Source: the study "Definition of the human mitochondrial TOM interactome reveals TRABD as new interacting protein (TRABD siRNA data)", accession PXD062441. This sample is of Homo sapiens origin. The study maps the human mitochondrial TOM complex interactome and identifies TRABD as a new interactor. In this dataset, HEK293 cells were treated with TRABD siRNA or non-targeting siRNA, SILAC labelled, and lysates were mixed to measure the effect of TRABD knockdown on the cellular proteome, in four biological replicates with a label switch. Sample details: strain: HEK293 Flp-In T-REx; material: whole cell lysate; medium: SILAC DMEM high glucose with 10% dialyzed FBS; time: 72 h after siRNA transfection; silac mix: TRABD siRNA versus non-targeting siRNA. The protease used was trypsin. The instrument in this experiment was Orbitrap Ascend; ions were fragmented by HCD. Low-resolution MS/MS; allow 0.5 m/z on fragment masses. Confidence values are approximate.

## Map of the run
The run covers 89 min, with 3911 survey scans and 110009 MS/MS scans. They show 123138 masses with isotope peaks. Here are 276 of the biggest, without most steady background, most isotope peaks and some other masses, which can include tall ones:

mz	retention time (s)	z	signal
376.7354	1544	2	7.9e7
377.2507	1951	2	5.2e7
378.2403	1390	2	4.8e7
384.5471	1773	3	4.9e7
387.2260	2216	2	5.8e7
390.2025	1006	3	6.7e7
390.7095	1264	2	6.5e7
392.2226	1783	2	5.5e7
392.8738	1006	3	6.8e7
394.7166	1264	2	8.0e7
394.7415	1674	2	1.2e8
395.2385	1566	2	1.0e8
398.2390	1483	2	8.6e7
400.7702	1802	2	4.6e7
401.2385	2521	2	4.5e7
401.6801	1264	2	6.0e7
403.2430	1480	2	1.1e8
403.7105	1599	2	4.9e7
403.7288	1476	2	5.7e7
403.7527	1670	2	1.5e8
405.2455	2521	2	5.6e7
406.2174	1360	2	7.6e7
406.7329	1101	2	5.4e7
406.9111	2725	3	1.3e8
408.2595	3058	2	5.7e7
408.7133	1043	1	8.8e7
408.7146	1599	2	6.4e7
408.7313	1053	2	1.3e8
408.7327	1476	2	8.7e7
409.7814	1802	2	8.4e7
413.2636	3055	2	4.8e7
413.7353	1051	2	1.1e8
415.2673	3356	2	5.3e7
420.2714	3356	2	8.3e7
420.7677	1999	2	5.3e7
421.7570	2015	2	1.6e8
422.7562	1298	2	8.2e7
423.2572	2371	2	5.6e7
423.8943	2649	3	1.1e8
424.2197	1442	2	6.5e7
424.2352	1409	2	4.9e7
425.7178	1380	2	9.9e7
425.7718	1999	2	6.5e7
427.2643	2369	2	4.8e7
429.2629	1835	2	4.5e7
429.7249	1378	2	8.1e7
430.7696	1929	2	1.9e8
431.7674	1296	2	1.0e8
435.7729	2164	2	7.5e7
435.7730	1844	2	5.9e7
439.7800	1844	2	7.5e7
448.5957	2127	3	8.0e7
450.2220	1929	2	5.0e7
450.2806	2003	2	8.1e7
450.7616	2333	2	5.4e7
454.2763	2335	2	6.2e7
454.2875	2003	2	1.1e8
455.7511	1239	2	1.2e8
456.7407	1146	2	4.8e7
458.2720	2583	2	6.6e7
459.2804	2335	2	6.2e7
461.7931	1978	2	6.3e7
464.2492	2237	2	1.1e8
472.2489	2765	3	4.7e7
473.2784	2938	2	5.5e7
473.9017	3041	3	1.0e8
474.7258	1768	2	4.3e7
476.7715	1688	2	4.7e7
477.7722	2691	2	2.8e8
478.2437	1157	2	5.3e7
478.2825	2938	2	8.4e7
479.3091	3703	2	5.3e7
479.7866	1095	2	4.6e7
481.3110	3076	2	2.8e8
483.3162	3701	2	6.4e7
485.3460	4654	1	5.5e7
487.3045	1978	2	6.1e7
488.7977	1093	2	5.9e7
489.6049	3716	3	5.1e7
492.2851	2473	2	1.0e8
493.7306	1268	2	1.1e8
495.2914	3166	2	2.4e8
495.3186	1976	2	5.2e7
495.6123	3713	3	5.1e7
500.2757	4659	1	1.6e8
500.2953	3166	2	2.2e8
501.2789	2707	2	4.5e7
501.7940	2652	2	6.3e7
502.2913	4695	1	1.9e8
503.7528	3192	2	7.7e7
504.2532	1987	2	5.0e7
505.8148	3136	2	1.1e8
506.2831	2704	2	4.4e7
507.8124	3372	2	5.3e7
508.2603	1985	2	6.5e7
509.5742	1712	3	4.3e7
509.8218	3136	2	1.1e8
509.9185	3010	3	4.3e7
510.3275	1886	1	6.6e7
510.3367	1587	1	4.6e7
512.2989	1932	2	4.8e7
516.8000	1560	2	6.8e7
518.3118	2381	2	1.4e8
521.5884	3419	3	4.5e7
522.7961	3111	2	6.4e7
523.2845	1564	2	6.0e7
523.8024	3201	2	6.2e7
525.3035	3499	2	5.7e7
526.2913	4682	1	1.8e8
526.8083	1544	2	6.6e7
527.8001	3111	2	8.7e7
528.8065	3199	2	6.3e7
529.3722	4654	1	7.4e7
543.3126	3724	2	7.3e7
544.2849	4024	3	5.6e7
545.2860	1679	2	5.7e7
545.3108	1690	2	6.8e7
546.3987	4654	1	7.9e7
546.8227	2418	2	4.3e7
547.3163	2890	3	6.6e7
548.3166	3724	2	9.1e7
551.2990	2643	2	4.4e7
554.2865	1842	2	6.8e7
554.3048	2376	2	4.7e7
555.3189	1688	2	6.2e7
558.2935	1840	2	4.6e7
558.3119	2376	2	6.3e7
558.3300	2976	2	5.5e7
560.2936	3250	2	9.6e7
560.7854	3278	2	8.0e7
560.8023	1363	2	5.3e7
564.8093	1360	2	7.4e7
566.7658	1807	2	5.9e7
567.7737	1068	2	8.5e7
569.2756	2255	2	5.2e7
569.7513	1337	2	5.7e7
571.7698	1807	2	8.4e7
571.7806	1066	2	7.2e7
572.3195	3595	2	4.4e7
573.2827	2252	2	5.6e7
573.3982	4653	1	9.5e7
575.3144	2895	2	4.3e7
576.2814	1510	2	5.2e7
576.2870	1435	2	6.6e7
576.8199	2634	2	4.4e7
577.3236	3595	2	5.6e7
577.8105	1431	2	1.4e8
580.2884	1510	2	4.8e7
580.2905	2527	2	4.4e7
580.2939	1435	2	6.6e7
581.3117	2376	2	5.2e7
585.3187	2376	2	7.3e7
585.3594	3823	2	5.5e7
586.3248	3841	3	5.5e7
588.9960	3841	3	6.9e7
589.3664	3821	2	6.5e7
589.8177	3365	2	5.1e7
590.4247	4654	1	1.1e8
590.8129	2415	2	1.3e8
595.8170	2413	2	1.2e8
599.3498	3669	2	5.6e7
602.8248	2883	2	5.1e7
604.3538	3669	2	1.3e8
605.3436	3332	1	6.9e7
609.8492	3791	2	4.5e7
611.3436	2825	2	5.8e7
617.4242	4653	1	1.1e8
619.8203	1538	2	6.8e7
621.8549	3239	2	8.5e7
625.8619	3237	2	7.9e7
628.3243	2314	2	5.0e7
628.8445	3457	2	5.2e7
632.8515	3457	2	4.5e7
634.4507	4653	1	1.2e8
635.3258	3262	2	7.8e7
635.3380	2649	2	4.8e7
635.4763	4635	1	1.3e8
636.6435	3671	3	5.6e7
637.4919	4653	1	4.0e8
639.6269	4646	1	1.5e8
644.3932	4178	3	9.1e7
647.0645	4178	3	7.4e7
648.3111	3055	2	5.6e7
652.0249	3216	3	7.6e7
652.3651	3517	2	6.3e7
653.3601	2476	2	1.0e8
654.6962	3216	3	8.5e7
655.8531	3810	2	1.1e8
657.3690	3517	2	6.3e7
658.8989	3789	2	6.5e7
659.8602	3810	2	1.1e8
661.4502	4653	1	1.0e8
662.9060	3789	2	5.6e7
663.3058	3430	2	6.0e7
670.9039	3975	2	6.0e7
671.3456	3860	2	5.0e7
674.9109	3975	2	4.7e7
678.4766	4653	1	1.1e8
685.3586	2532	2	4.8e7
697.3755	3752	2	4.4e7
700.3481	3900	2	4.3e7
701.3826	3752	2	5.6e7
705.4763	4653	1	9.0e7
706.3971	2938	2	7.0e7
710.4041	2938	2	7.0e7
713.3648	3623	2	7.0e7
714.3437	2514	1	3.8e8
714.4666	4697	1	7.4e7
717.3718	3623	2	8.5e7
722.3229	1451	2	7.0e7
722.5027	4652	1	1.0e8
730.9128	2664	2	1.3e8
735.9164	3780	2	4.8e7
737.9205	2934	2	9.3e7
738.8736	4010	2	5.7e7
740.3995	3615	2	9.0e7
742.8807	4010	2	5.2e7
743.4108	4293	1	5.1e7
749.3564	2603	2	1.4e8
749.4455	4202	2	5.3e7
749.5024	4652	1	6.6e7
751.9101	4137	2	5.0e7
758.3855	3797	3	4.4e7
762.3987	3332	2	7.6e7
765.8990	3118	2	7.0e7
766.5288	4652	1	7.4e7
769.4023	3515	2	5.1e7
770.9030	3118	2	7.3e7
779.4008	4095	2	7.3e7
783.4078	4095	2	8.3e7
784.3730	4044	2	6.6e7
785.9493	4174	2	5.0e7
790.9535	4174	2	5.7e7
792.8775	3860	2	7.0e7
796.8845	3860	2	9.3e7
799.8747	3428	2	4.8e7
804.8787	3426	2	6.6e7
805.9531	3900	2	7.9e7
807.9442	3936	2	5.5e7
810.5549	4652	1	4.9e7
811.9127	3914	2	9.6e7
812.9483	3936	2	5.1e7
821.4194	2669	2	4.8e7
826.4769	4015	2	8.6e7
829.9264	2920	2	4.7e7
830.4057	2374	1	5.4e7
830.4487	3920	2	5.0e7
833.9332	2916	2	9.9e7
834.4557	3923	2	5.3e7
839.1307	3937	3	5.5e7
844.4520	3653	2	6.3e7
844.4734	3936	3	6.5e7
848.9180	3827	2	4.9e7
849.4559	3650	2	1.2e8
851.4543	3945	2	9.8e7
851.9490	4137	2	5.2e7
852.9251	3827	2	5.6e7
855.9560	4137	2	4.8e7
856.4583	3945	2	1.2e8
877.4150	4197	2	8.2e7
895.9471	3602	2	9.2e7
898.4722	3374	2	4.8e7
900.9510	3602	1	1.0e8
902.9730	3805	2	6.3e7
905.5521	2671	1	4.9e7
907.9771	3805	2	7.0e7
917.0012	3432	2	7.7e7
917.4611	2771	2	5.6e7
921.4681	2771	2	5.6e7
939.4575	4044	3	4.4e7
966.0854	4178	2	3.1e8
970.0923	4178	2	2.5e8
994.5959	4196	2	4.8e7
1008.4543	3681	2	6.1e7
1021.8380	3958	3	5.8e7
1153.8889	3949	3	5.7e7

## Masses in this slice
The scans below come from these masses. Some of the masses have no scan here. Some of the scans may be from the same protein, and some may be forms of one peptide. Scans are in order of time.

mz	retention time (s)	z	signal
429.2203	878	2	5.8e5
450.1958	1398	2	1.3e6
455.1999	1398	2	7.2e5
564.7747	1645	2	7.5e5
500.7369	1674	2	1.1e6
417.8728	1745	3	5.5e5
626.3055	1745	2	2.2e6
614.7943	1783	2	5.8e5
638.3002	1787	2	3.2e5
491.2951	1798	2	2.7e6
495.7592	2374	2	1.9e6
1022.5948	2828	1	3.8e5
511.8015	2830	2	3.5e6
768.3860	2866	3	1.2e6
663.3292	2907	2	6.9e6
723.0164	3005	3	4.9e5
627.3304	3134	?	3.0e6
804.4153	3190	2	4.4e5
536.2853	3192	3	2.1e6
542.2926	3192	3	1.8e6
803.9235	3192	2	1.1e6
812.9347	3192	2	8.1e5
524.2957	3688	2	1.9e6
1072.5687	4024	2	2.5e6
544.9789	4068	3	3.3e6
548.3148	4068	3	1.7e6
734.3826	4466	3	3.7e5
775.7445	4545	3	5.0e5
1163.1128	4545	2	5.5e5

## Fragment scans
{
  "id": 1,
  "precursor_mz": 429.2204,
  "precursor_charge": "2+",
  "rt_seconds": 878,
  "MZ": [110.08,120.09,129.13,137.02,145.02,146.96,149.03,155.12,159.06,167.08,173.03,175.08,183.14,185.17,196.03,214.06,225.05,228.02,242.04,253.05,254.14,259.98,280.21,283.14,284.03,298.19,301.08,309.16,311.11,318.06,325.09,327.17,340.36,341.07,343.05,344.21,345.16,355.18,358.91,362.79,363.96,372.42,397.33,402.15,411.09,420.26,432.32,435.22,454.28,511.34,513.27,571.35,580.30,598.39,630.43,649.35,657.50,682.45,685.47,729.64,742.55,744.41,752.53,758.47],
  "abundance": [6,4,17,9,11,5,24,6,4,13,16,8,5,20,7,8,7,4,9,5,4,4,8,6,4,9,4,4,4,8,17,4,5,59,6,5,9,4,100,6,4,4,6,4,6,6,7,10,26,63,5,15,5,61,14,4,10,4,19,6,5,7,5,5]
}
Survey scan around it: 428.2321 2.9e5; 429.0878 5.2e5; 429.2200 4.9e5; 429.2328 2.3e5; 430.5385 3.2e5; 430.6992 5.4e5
Fragment ions: y1 185.17 | y2 298.19 | y3 397.33 | y4 454.28 | y5 511.34 | y6 598.39 | y7 685.47 | b2 173.03 | y1-H2O 167.08 | y2-H2O 280.21 | y6-H2O 580.30 | b2-H2O 155.12 | b3-H2O 242.04 | a2 145.02
Hits:
1. DGSSGGVIR[Label:13C(6)15N(4)], 99%

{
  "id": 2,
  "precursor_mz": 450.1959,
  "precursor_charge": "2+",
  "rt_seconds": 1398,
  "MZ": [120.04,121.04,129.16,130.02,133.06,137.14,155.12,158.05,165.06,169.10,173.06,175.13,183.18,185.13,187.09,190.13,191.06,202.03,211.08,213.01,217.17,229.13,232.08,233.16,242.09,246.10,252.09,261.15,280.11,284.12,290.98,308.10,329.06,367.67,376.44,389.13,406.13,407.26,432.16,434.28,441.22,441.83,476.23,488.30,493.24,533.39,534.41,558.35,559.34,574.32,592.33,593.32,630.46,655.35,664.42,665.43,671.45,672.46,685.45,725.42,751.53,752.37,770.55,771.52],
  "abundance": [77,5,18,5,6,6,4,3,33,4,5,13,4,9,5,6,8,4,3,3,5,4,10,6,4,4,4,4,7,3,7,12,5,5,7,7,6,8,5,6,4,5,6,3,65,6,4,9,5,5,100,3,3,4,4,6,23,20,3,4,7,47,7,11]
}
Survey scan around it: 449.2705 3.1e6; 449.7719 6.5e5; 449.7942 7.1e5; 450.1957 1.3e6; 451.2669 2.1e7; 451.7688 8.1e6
Fragment ions: y1 175.13 | y2 246.10 | y3 406.13 | y4 493.24 | y5 592.33 | y6 752.37 | b2 308.10 | b3 407.26 | b6 725.42 | y2-NH3 229.13 | y5-H2O 574.32 | a2 280.11 | y5+i 593.32
Hits:
1. FC[Carbamidomethyl]VSC[Carbamidomethyl]AR, 99%

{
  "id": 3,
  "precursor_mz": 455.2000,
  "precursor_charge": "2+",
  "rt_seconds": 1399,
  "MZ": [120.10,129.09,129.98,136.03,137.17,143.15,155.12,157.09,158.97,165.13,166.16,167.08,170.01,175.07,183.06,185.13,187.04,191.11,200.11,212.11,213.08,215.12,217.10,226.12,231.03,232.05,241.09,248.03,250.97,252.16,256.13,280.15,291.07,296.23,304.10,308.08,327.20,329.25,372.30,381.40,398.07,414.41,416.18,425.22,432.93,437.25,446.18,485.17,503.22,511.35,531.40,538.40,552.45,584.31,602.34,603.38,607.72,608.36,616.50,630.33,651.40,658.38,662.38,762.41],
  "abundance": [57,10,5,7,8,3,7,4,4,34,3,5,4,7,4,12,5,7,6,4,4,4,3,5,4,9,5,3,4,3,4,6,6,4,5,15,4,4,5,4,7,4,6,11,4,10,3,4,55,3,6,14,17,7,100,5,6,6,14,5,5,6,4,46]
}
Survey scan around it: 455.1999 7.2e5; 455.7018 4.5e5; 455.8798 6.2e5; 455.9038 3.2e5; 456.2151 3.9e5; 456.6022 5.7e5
Compared with scan 2, this peptide measures about 10.01 Da heavier. Shared peaks include that scan's b2. Shifted by that mass: scan 2's y1 to 185.13, y2 to 256.13, y3 to 416.18, y4 to 503.22, y5 to 602.34.
Fragment ions: y1 185.13 | y2 256.13 | y3 416.18 | y4 503.22 | y5 602.34 | y6 762.41 | b2 308.08 | y1-H2O 167.08 | y4-H2O 485.17 | y5-H2O 584.31 | a2 280.15 | y5+i 603.38
Hits:
1. FC[Carbamidomethyl]VSC[Carbamidomethyl]AR[Label:13C(6)15N(4)], 99%

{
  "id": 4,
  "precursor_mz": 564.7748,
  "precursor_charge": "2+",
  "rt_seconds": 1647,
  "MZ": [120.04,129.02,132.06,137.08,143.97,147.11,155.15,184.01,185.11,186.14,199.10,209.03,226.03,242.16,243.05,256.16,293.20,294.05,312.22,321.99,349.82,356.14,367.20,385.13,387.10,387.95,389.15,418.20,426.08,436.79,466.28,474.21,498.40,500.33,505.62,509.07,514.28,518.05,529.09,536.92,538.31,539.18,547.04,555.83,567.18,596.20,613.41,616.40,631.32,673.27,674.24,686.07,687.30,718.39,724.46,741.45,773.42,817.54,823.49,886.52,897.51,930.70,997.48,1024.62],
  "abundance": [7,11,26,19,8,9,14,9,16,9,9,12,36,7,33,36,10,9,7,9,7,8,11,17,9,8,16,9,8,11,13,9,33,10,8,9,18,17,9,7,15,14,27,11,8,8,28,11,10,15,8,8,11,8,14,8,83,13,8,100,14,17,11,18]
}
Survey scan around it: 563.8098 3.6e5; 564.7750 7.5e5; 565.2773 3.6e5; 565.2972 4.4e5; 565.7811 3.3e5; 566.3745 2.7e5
Fragment ions: y1 155.15 | y2 256.16 | y3 385.13 | y4 498.40 | y5 613.41 | y6 773.42 | y7 886.52 | b2 243.05 | b3 356.14 | b5 631.32 | y1-H2O 137.08 | y3-H2O 367.20 | y8-NH3 997.48 | b2-NH3 226.03 | prec-H2O(2+) 555.83
Hits:
1. NQLC[Carbamidomethyl]DLETK[Label:13C(6)15N(2)], 99%

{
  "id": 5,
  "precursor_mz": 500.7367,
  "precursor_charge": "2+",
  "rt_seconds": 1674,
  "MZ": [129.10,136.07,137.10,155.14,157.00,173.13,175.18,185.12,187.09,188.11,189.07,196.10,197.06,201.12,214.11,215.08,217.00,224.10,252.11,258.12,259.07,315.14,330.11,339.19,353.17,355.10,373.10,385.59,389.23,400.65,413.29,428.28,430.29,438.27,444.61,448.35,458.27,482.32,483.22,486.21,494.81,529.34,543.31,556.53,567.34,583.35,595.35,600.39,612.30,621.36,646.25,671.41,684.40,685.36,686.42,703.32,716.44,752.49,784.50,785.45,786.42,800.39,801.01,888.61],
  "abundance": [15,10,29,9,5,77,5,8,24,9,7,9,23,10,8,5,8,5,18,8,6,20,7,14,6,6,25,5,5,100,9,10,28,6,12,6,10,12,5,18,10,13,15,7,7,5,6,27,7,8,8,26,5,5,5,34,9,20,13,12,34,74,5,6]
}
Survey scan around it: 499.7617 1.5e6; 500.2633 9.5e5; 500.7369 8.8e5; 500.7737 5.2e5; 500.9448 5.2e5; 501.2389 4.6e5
Fragment ions: y1 155.14 | y2 315.14 | y3 428.28 | y4 543.31 | y5 703.32 | y6 800.39 | y6(2+) 400.65 | b2 201.12 | b4 458.27 | y1-H2O 137.10 | a2 173.13 | a4 430.29
Hits:
1. SLPC[Carbamidomethyl]DIC[Carbamidomethyl]K[Label:13C(6)15N(2)], 99%

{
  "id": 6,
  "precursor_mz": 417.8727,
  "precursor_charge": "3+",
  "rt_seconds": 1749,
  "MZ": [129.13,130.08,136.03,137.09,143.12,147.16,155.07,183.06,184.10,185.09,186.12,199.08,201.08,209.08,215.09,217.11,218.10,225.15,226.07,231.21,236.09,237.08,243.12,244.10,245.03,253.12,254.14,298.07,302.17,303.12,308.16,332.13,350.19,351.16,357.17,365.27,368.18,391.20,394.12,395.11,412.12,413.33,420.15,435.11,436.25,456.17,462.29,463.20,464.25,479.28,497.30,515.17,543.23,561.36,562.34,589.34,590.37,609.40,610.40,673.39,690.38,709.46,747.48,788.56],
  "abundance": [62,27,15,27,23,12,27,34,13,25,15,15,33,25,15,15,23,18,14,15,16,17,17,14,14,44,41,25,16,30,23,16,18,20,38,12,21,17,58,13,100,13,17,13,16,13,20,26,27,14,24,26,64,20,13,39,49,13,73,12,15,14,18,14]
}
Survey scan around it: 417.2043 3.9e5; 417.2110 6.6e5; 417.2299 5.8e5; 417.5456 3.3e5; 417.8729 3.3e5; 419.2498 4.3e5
Fragment ions: y1 155.07 | y2 254.14 | y3 368.18 | y4 497.30 | y5 610.40 | y6 709.46 | b2 298.07 | b4 543.23 | y1-H2O 137.09 | y3-H2O 350.19 | y3-NH3 351.16 | y4-H2O 479.28 | b3-H2O 394.12 | a4 515.17
Hits:
1. HC[Carbamidomethyl]NMVLENVK[Label:13C(6)15N(2)], 99%

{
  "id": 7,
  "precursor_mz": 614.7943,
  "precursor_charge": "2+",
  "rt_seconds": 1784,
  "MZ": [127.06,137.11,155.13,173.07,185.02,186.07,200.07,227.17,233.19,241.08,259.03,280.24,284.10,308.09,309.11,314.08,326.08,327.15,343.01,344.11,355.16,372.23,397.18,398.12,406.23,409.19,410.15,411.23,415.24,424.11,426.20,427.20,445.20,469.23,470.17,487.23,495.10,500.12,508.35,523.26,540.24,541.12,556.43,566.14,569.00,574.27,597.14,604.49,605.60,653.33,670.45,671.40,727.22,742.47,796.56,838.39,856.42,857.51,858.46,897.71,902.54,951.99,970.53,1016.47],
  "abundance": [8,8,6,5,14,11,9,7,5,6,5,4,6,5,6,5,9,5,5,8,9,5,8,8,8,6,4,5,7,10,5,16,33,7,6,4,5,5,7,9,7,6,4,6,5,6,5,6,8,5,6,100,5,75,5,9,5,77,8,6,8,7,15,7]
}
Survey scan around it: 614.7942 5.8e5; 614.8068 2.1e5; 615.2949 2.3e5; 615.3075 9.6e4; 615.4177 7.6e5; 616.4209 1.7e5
Fragment ions: y1 185.02 | y3 445.20 | y4 574.27 | y5 671.40 | y6 742.47 | y7 857.51 | y8 970.53 | b3 259.03 | b4 372.23 | b5 487.23 | y3-H2O 427.20 | y5-H2O 653.33 | b2-H2O 127.06 | b3-H2O 241.08 | b4-NH3 355.16 | b5-H2O 469.23 | b6-H2O 540.24 | prec-H2O(2+) 605.60 | y7+i 858.46
Hits:
1. GSNLDAPEPYR[Label:13C(6)15N(4)], 99%

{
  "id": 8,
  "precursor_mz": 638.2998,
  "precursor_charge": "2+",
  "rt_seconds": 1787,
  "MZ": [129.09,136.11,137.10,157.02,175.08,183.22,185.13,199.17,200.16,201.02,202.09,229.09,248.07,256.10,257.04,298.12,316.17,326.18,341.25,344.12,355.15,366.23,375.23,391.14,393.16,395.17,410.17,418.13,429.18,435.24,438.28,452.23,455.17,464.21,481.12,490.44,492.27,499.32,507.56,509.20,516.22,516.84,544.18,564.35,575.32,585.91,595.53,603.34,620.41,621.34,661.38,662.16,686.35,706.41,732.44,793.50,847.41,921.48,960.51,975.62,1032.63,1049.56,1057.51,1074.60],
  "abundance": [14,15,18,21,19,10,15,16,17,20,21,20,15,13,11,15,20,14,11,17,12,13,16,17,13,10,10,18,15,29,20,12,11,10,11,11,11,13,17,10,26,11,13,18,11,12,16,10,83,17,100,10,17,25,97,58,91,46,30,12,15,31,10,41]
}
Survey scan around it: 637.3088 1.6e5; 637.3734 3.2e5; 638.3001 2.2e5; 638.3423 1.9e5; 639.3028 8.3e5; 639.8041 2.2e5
Fragment ions: y1 175.08 | y3 435.24 | y4 564.35 | y5 661.38 | y6 732.44 | y7 847.41 | y8 960.51 | y9 1074.60 | b2 202.09 | b3 316.17 | b4 429.18 | b5 544.18 | y9-NH3 1057.51 | b3-H2O 298.12 | imm Y 136.11
Hits:
1. [Carbamidomethyl]-GSNLDAPEPYR, 70%
2. another sequence or form, 30%

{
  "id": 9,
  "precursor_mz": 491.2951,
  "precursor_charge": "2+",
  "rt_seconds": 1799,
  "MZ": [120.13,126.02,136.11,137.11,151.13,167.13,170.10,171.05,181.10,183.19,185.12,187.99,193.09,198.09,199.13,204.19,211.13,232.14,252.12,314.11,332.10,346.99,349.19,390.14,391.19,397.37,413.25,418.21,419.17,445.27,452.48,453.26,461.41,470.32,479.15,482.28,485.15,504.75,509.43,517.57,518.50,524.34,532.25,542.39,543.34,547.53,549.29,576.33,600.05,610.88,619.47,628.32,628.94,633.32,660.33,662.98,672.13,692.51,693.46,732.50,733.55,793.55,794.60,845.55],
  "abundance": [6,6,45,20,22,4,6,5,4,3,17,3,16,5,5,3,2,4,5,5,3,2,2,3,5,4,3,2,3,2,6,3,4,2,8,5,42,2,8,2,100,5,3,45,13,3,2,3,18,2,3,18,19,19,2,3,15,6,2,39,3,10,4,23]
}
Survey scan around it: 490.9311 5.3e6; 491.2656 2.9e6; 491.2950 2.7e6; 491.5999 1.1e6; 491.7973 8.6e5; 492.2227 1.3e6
Fragment ions: y1 185.12 | y3 413.25 | y4 576.33 | y5 633.32 | y6 732.50 | y7 845.55 | b3 349.19 | y1-H2O 167.13 | b2-H2O 232.14 | imm Y 136.11 | y6+i 733.55
Hits:
1. K[Label:13C(6)15N(2)]LVGYLDR[Label:13C(6)15N(4)], 99%

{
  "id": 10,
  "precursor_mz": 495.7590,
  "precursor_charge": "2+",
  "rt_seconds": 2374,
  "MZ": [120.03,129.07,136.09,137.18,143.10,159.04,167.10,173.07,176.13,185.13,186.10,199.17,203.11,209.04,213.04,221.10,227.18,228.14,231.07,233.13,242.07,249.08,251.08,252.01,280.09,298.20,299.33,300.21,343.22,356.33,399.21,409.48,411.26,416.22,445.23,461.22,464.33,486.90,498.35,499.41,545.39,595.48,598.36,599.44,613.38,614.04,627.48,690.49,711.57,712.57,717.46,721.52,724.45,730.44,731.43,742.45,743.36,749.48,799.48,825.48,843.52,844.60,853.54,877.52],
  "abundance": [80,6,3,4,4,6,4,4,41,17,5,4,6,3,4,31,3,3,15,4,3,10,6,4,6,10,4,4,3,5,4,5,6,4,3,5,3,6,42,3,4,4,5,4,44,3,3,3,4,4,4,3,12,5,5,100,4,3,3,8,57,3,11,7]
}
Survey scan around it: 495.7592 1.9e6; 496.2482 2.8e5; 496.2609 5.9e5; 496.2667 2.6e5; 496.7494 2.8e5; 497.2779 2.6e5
Fragment ions: y1 185.13 | y2 298.20 | y3 411.26 | y4 498.35 | y5 613.38 | y6 742.45 | y7 843.52 | b2 249.08 | y1-H2O 167.10 | y6-H2O 724.45 | y7-H2O 825.48 | b2-H2O 231.07 | a2 221.10 | y4+i 499.41 | y6+i 743.36 | y7+i 844.60
Hits:
1. FTEDSLLR[Label:13C(6)15N(4)], 99%

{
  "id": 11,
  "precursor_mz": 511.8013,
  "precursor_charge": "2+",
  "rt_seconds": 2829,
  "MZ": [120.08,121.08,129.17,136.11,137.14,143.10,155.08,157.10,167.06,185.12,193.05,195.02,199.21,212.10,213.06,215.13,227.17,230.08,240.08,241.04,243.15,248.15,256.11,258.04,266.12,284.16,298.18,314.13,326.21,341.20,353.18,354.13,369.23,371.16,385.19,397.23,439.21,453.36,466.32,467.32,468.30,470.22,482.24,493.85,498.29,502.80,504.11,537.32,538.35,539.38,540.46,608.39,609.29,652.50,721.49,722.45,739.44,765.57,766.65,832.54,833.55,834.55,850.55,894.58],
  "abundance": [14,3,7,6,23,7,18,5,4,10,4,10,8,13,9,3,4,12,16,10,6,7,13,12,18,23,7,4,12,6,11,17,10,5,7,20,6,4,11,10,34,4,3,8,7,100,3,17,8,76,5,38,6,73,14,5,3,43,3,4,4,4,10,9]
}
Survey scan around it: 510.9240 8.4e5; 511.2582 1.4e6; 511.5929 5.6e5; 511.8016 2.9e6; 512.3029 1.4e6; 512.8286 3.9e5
Fragment ions: y1 155.08 | y2 284.16 | y3 397.23 | y4 468.30 | y5 539.38 | y6 652.50 | y7 765.57 | y8 894.58 | b2 258.04 | b3 371.16 | b7 739.44 | y1-H2O 137.14 | y2-H2O 266.12 | b2-H2O 240.08 | b3-H2O 353.18 | b3-NH3 354.13 | b4-H2O 466.32 | b5-H2O 537.32 | b6-H2O 608.39 | b7-H2O 721.49 | b8-H2O 850.55 | a2 230.08 | prec-H2O(2+) 502.80 | y5+i 540.46 | y7+i 766.65
Hits:
1. QEILAALEK[Label:13C(6)15N(2)], 99%

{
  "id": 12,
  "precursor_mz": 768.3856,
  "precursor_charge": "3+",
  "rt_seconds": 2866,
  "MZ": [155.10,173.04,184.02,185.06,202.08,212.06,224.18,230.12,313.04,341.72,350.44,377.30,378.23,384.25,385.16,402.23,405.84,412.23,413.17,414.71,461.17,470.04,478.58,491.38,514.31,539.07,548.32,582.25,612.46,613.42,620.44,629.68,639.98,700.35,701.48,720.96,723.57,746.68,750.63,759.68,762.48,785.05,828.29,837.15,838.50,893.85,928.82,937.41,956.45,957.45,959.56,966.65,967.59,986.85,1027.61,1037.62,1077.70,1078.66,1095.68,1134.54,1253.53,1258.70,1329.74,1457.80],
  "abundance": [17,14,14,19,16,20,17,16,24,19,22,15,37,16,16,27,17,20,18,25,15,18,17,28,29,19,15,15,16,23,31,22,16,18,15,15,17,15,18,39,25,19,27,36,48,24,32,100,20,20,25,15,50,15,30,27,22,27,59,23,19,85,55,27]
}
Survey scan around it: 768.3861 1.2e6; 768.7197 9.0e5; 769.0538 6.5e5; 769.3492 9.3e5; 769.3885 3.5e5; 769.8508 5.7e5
Fragment ions: y1 155.10 | y3 378.23 | y4 491.38 | y5 620.44 | y6(2+) 384.25 | y7 838.50 | y8 967.59 | y9 1095.68 | y9(2+) 548.32 | y10 1258.70 | y11 1329.74 | y12 1457.80 | y14(2+) 837.15 | y15(2+) 893.85 | y16(2+) 937.41 | y18(2+) 1037.62 | b2 230.12 | y9-H2O 1077.70 | y9-NH3 1078.66 | b2-H2O 212.06 | b4-H2O 412.23 | b6-H2O 613.42 | b7-H2O 700.35 | b9-H2O 956.45 | b10-H2O(2+) 514.31 | a2 202.08 | a4 402.23 | prec-H2O(3+) 762.48
Hits:
1. QTTVSNSQQAYQEAFEISK[Label:13C(6)15N(2)]K[Label:13C(6)15N(2)], 99%

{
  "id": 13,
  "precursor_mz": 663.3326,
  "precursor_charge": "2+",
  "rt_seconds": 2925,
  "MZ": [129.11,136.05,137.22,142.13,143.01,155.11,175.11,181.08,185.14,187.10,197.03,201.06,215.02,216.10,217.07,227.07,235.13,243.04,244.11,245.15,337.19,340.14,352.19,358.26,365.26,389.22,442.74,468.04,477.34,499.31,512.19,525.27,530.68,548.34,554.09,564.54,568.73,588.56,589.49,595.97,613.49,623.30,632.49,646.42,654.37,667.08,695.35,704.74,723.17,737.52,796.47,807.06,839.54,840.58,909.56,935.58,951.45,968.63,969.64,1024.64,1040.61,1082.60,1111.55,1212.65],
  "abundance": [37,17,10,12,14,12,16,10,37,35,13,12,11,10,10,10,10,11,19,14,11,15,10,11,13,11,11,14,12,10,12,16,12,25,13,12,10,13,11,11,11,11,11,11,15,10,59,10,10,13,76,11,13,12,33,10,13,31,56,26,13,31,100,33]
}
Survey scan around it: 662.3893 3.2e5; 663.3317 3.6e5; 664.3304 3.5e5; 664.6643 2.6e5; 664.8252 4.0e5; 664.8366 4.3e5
Fragment ions: y1 185.14 | y3 477.34 | y4 548.34 | y5 695.35 | y6 796.47 | y7 909.56 | y8 1024.64 | y9 1111.55 | y10 1212.65 | a2 187.10 | a4 389.22 | prec-H2O(2+) 654.37 | imm Y 136.05
Hits:
1. LTSDLTFAYER[Label:13C(6)15N(4)], 99%

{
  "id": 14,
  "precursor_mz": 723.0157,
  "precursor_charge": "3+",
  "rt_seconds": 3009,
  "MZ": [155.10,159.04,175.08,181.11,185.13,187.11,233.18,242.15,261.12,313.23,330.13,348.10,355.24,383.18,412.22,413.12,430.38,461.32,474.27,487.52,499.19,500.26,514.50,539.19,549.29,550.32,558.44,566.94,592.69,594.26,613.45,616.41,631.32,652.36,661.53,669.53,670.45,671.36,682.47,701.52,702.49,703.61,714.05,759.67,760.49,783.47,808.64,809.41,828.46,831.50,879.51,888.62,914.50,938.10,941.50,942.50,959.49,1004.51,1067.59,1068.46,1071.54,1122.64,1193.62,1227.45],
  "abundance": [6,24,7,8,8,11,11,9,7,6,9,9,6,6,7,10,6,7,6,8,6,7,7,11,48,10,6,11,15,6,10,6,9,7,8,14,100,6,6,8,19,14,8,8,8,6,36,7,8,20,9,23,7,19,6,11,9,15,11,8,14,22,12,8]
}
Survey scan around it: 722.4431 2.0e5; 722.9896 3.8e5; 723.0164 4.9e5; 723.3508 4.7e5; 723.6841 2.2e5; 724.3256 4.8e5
Against scan 12, this peptide measures about 136.11 Da lighter. Recurring here: that scan's y1. Shifted by that mass: that scan's y3 to 242.15 (y2 here), y4 to 355.24 (y3 here), y7 to 702.49 (y6 here), y8 to 831.50 (y7 here), y9 to 959.49 (y8 here).
Fragment ions: y1 155.10 | y2 242.15 | y3 355.24 | y6 702.49 | y7 831.50 | y8 959.49 | y9 1122.64 | y10 1193.62 | y11(2+) 661.53 | b4 430.38 | y8-H2O 941.50 | y8-NH3 942.50 | y11-H2O(2+) 652.36 | b3-H2O 313.23 | b4-H2O 412.22 | b5-NH3 500.26 | b8-H2O 828.46 | b10-H2O(2+) 514.50 | y5-H2O or b6-H2O 613.45 | b6 or y5 631.32
Hits:
1. QTTVSNSQQAYQEAFEISK[Label:13C(6)15N(2)], 99%

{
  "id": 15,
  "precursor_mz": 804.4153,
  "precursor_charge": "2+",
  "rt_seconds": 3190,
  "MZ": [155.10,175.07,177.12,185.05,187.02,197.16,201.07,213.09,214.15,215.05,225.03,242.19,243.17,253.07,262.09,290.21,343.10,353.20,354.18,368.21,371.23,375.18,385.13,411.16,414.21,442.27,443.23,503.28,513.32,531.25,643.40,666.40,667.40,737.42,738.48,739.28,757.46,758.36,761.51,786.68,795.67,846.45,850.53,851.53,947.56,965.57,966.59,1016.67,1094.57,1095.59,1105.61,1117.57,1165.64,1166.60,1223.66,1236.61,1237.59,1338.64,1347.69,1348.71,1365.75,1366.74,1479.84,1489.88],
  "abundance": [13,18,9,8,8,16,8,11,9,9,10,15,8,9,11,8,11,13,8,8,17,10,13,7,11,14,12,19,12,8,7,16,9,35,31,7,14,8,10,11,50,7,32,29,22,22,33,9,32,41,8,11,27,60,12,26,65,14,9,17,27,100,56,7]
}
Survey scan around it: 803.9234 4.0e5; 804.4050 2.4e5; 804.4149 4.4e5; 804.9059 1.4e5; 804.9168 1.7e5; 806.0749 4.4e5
Fragment ions: -
Hits: no confident match

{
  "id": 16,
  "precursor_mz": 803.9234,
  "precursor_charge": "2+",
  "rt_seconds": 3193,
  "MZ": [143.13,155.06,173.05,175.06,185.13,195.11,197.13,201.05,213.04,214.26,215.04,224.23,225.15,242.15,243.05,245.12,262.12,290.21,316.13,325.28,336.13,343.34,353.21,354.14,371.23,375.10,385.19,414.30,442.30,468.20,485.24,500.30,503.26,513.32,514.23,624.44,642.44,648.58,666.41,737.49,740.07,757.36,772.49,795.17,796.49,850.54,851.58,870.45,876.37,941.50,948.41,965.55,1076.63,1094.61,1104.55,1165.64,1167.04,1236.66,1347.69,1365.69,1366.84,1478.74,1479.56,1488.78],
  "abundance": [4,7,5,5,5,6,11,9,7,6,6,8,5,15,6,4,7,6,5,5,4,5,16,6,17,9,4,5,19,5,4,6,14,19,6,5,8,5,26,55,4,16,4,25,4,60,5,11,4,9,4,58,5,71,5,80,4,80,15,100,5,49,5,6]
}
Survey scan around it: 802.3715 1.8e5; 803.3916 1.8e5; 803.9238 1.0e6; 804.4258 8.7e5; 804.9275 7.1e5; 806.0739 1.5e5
Fragment ions: y1 175.06 | y2 262.12 | y3 375.10 | y4 503.26 | y5 666.41 | y6 737.49 | y7 850.54 | y8 965.55 | y9 1094.61 | y10 1165.64 | y11 1236.66 | y12 1365.69 | y13 1478.74 | y13(2+) 740.07 | b2 242.15 | b3 371.23 | b4 442.30 | b5 513.32 | b6 642.44 | b7 757.36 | b8 870.45 | b9 941.50 | b10 1104.55 | y2-NH3 245.12 | y8-NH3 948.41 | y12-H2O 1347.69 | b2-H2O 224.23 | b3-H2O 353.21 | b6-H2O 624.44 | a3 343.34 | a4 414.30 | prec-H2O(2+) 795.17 | b5+i 514.23 | y7+i 851.58 | y12+i 1366.84 | y13+i 1479.56
Hits:
1. KLEAAEDIAYQLSR, 99%

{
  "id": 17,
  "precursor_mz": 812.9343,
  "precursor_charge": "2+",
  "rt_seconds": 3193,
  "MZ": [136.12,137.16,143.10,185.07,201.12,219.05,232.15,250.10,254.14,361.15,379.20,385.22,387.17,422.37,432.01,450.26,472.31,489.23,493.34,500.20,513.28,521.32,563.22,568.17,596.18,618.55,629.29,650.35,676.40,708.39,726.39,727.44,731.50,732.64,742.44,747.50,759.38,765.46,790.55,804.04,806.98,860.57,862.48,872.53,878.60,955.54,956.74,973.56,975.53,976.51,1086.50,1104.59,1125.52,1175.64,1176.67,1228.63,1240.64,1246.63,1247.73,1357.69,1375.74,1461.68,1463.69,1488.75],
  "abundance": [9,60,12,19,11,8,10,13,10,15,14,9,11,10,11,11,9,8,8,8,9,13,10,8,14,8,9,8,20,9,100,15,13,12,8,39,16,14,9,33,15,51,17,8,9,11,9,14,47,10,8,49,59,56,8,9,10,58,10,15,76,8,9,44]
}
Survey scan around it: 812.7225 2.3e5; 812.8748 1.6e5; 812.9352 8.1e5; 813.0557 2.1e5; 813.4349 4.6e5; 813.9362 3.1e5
Fragment ions: y1 185.07 | y3 385.22 | y4 513.28 | y5 676.40 | y6 747.50 | y7 860.57 | y8 975.53 | y9 1104.59 | y10 1175.64 | y11 1246.63 | y12 1375.74 | y13 1488.75 | b2 250.10 | b3 379.20 | b4 450.26 | b5 521.32 | b6 650.35 | b7 765.46 | b8 878.60 | b11 1240.64 | y2-H2O 254.14 | y9-H2O 1086.50 | y11-H2O 1228.63 | y12-H2O 1357.69 | b2-H2O 232.15 | a5 493.34 | prec-H2O(2+) 804.04 | imm Y 136.12 | y8+i 976.51 | y10+i 1176.67 | y11+i 1247.73
Hits:
1. K[Label:13C(6)15N(2)]LEAAEDIAYQLSR[Label:13C(6)15N(4)], 99%

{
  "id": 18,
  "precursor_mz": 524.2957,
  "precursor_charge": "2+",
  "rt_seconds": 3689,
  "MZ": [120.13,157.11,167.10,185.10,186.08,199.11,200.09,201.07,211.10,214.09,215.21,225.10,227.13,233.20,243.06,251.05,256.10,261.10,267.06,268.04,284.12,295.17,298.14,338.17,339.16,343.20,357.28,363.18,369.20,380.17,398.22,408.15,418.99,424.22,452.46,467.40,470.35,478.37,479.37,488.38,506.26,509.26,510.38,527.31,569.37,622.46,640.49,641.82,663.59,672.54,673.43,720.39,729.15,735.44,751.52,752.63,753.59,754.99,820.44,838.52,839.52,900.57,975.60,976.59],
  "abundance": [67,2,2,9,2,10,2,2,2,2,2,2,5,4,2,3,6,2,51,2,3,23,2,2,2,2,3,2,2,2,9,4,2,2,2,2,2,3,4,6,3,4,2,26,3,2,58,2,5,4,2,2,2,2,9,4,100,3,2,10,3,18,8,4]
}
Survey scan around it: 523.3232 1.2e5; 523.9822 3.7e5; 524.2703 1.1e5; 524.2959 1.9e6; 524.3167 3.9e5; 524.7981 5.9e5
Fragment ions: y1 185.10 | y2 284.12 | y3 398.22 | y4 527.31 | y5 640.49 | y6 753.59 | y7 900.57 | b2 295.17 | b3 408.15 | y1-H2O 167.10 | y4-H2O 509.26 | y6-H2O 735.44 | a2 267.06 | y4-H2O+i 510.38
Hits:
1. FFLLENVR[Label:13C(6)15N(4)], 99%

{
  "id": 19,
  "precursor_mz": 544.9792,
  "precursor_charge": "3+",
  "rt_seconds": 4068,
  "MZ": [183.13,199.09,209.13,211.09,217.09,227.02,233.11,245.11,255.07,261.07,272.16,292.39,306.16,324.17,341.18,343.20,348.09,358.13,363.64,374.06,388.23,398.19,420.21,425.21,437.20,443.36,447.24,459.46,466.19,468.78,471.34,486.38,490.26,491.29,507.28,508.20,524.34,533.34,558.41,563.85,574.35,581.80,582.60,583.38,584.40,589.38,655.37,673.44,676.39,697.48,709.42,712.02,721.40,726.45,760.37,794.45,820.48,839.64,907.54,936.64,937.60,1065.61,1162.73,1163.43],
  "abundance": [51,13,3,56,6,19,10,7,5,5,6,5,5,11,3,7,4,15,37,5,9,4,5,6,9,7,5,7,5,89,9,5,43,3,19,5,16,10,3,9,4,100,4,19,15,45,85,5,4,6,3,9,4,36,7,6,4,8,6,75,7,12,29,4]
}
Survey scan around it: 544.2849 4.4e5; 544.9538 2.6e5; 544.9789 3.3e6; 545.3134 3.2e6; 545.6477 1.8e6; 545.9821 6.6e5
Fragment ions: y2 272.16 | y3 343.20 | y4 490.26 | y5 589.38 | y6 726.45 | y6(2+) 363.64 | y7 839.64 | y7(2+) 420.21 | y8 936.64 | y8(2+) 468.78 | y9 1065.61 | y9(2+) 533.34 | y10 1162.73 | y10(2+) 581.80 | y10(3+) 388.23 | y11(2+) 655.37 | y12(2+) 712.02 | y13(2+) 760.37 | y13(3+) 507.28 | b2 211.09 | b3 324.17 | b4 471.34 | b6 697.48 | b7 794.45 | b8 907.54 | y6-NH3 709.42 | y9-H2O(2+) 524.34 | b3-H2O 306.16 | a2 183.13 | a4 443.36 | y4+i 491.29 | y8+i 937.60
Hits:
1. LPLFPEPLHVFAPR, 99%

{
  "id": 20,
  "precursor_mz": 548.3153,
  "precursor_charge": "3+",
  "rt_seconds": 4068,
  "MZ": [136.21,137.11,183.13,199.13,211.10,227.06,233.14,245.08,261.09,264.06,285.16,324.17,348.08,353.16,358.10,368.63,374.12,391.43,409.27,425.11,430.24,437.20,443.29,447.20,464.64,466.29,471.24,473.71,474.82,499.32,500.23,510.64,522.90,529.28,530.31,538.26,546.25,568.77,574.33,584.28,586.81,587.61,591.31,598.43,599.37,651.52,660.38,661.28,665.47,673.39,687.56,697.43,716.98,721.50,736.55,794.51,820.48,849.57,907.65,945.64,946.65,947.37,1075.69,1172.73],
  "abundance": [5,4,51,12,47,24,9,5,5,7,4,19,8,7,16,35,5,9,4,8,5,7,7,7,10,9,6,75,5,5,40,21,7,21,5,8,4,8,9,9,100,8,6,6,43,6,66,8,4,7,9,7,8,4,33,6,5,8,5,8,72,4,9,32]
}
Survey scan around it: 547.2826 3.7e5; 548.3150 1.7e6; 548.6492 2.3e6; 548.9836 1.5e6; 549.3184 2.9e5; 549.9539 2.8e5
Against scan 19, the neutral mass is about 10.01 Da heavier. Recurring here: scan 19's b2, b3, b4, b6, b7 and b8. Shifted by that mass, divided by the ion's charge: scan 19's y3 to 353.16, y4 to 500.23, y5 to 599.37, y6 to 736.55, y6(2+) to 368.63.
Fragment ions: y3 353.16 | y4 500.23 | y5 599.37 | y6 736.55 | y6(2+) 368.63 | y7 849.57 | y7(2+) 425.11 | y8 946.65 | y8(2+) 473.71 | y9 1075.69 | y9(2+) 538.26 | y10 1172.73 | y10(2+) 586.81 | y11(2+) 660.38 | y12(2+) 716.98 | y13(3+) 510.64 | b2 211.10 | b3 324.17 | b4 471.24 | b6 697.43 | b7 794.51 | b8 907.65 | b9(2+) 522.90 | y9-H2O(2+) 529.28 | a2 183.13
Hits:
1. LPLFPEPLHVFAPR[Label:13C(6)15N(4)], 99%

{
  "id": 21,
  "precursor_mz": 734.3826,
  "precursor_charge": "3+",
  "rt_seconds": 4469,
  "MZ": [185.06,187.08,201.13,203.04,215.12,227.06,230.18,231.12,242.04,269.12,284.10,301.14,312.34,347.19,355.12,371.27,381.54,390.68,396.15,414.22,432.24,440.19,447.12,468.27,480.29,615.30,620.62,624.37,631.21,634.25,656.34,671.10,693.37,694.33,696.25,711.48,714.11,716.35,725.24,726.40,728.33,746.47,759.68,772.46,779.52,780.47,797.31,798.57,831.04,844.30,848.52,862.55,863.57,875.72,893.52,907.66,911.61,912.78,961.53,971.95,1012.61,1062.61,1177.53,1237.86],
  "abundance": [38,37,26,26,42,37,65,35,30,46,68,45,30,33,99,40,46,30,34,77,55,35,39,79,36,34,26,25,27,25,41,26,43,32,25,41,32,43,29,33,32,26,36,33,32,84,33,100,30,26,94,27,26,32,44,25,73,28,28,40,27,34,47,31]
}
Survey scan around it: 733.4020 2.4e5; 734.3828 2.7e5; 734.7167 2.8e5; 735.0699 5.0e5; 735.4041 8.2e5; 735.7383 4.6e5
Fragment ions: y2 269.12 | y3 432.24 | y5 634.25 | y7 848.52 | y8 961.53 | y9 1062.61 | y10 1177.53 | b2 301.14 | b3 414.22 | b5 624.37 | b6 711.48 | b7 798.57 | b8 911.61 | b11(2+) 620.62 | b8+i 912.78
Hits:
1. HYLPLSSILDTLDVMAYNK[Label:13C(6)15N(2)], 99%

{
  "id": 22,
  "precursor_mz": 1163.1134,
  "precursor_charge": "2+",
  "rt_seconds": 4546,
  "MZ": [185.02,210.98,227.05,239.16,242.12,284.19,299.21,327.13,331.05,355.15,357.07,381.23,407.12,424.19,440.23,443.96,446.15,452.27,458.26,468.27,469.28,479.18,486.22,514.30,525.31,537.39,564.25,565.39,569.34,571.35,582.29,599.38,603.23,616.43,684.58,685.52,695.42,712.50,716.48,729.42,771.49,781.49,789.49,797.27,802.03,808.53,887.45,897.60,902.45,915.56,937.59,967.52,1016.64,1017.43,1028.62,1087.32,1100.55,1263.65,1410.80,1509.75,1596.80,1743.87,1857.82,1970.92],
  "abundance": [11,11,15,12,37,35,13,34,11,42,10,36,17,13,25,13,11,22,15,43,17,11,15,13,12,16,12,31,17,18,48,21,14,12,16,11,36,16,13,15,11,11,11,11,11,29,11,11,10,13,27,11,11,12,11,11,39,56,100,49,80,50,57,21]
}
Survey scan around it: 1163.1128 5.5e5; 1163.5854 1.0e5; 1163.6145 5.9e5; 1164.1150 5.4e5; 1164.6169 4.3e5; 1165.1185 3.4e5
Fragment ions: y3 381.23 | y5 582.29 | y6 695.42 | y7 808.53 | y8 937.59 | y9 1100.55 | y10 1263.65 | y11 1410.80 | y12 1509.75 | y13 1596.80 | y14 1743.87 | y15 1857.82 | y16 1970.92 | b4 355.15 | b7 729.42 | b9 915.56 | b6-NH3 565.39 | b7-NH3 712.50 | b9-H2O 897.60 | a5 440.23 | a9 887.45 | y2 or b3 284.19 | y4 or b5 468.27 | y5-H2O or b6-H2O 564.25
Hits:
1. LGLALNFSVFYYEILNSPEK[Label:13C(6)15N(2)], 99%

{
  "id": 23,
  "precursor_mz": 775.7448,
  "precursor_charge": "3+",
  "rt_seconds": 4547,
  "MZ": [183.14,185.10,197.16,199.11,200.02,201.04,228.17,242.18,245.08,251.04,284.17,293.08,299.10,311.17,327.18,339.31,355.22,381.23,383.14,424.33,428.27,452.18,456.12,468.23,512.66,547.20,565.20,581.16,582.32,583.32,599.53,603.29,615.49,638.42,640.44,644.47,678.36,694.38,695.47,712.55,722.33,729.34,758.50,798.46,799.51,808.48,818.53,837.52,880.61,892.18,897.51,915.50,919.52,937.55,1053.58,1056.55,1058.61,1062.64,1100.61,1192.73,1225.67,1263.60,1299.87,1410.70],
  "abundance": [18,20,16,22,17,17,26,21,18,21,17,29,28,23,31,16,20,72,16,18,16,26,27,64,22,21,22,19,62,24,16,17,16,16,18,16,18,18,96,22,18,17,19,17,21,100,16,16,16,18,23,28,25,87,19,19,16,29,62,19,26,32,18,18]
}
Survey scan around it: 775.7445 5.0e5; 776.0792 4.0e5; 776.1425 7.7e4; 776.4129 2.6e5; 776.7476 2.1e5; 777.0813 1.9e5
Same neutral mass as scan 22, at another charge and at about the same time. Shared peaks include scan 22's y3, y5, y6, y7, y8, y9, y10 and y11.
Fragment ions: y3 381.23 | y4 468.23 | y5 582.32 | y6 695.47 | y7 808.48 | y8 937.55 | y9 1100.61 | y10 1263.60 | y11 1410.70 | b4 355.22 | b7 729.34 | b9 915.50 | b10 1062.64 | b11 1225.67 | y6-NH3 678.36 | y8-H2O 919.52 | b8-H2O 798.46 | b9-H2O 897.51 | y2 or b3 284.17 | y5+i 583.32
Hits:
1. LGLALNFSVFYYEILNSPEK[Label:13C(6)15N(2)], 99%

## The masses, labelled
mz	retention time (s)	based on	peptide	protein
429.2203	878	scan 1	DGSSGGVIR[Label:13C(6)15N(4)]	PSMB6
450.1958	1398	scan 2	FC[Carbamidomethyl]VSC[Carbamidomethyl]AR	DNMT1
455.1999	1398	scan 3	FC[Carbamidomethyl]VSC[Carbamidomethyl]AR[Label:13C(6)15N(4)]	DNMT1
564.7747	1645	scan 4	NQLC[Carbamidomethyl]DLETK[Label:13C(6)15N(2)]	DNMT1
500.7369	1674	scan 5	SLPC[Carbamidomethyl]DIC[Carbamidomethyl]K[Label:13C(6)15N(2)]	PSAP
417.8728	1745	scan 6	HC[Carbamidomethyl]NMVLENVK[Label:13C(6)15N(2)]	SNRPD2
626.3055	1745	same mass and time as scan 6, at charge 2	HC[Carbamidomethyl]NMVLENVK[Label:13C(6)15N(2)]	SNRPD2
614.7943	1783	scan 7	GSNLDAPEPYR[Label:13C(6)15N(4)]	DNMT1
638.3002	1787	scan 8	[Carbamidomethyl]-GSNLDAPEPYR (uncertain)	DNMT1, if the peptide is right
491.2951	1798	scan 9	K[Label:13C(6)15N(2)]LVGYLDR[Label:13C(6)15N(4)]	PSAP
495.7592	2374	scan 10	FTEDSLLR[Label:13C(6)15N(4)]	DNMT1
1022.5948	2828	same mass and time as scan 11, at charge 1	QEILAALEK[Label:13C(6)15N(2)]	PSAP
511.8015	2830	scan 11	QEILAALEK[Label:13C(6)15N(2)]	PSAP
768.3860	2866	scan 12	QTTVSNSQQAYQEAFEISK[Label:13C(6)15N(2)]K[Label:13C(6)15N(2)]	YWHAB
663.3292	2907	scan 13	LTSDLTFAYER[Label:13C(6)15N(4)]	HEXA
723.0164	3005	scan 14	QTTVSNSQQAYQEAFEISK[Label:13C(6)15N(2)]	YWHAB
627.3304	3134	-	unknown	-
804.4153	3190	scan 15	unknown	-
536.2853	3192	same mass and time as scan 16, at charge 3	KLEAAEDIAYQLSR	PHB1
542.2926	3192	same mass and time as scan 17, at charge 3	K[Label:13C(6)15N(2)]LEAAEDIAYQLSR[Label:13C(6)15N(4)]	PHB1
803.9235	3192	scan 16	KLEAAEDIAYQLSR	PHB1
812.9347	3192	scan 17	K[Label:13C(6)15N(2)]LEAAEDIAYQLSR[Label:13C(6)15N(4)]	PHB1
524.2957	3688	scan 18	FFLLENVR[Label:13C(6)15N(4)]	DNMT1
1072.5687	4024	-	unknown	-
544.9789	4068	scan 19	LPLFPEPLHVFAPR	DNMT1
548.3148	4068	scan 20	LPLFPEPLHVFAPR[Label:13C(6)15N(4)]	DNMT1
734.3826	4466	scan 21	HYLPLSSILDTLDVMAYNK[Label:13C(6)15N(2)]	HEXA
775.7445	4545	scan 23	LGLALNFSVFYYEILNSPEK[Label:13C(6)15N(2)]	YWHAB (or a close relative)
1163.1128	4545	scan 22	LGLALNFSVFYYEILNSPEK[Label:13C(6)15N(2)]	YWHAB (or a close relative)

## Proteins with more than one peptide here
- Scans 2, 3, 4, 7, 10, 18, 19 and 20: 6 peptides of DNA (cytosine-5)-methyltransferase 1 (DNMT1, P26358). These scans cover residues 59-67, 545-552, 892-898, 982-992, 1262-1269 and 1324-1337 of its 1616 residues. Scan 8 may belong here too.
- Scans 5, 9 and 11: 3 peptides of Prosaposin (PSAP, P07602). These scans cover residues 60-67, 414-421 and 430-438 of its 524 residues.
- Scans 12, 14, 22 and 23: 3 peptides of 14-3-3 protein beta/alpha (YWHAB, P31946). These scans cover residues 141-160 and 170-189 of its 246 residues. 1 of the peptides could also come from a close relative.
- Scans 13 and 21: 2 peptides of Beta-hexosaminidase subunit alpha (HEXA, P06865). These scans cover residues 179-197 and 489-499 of its 529 residues.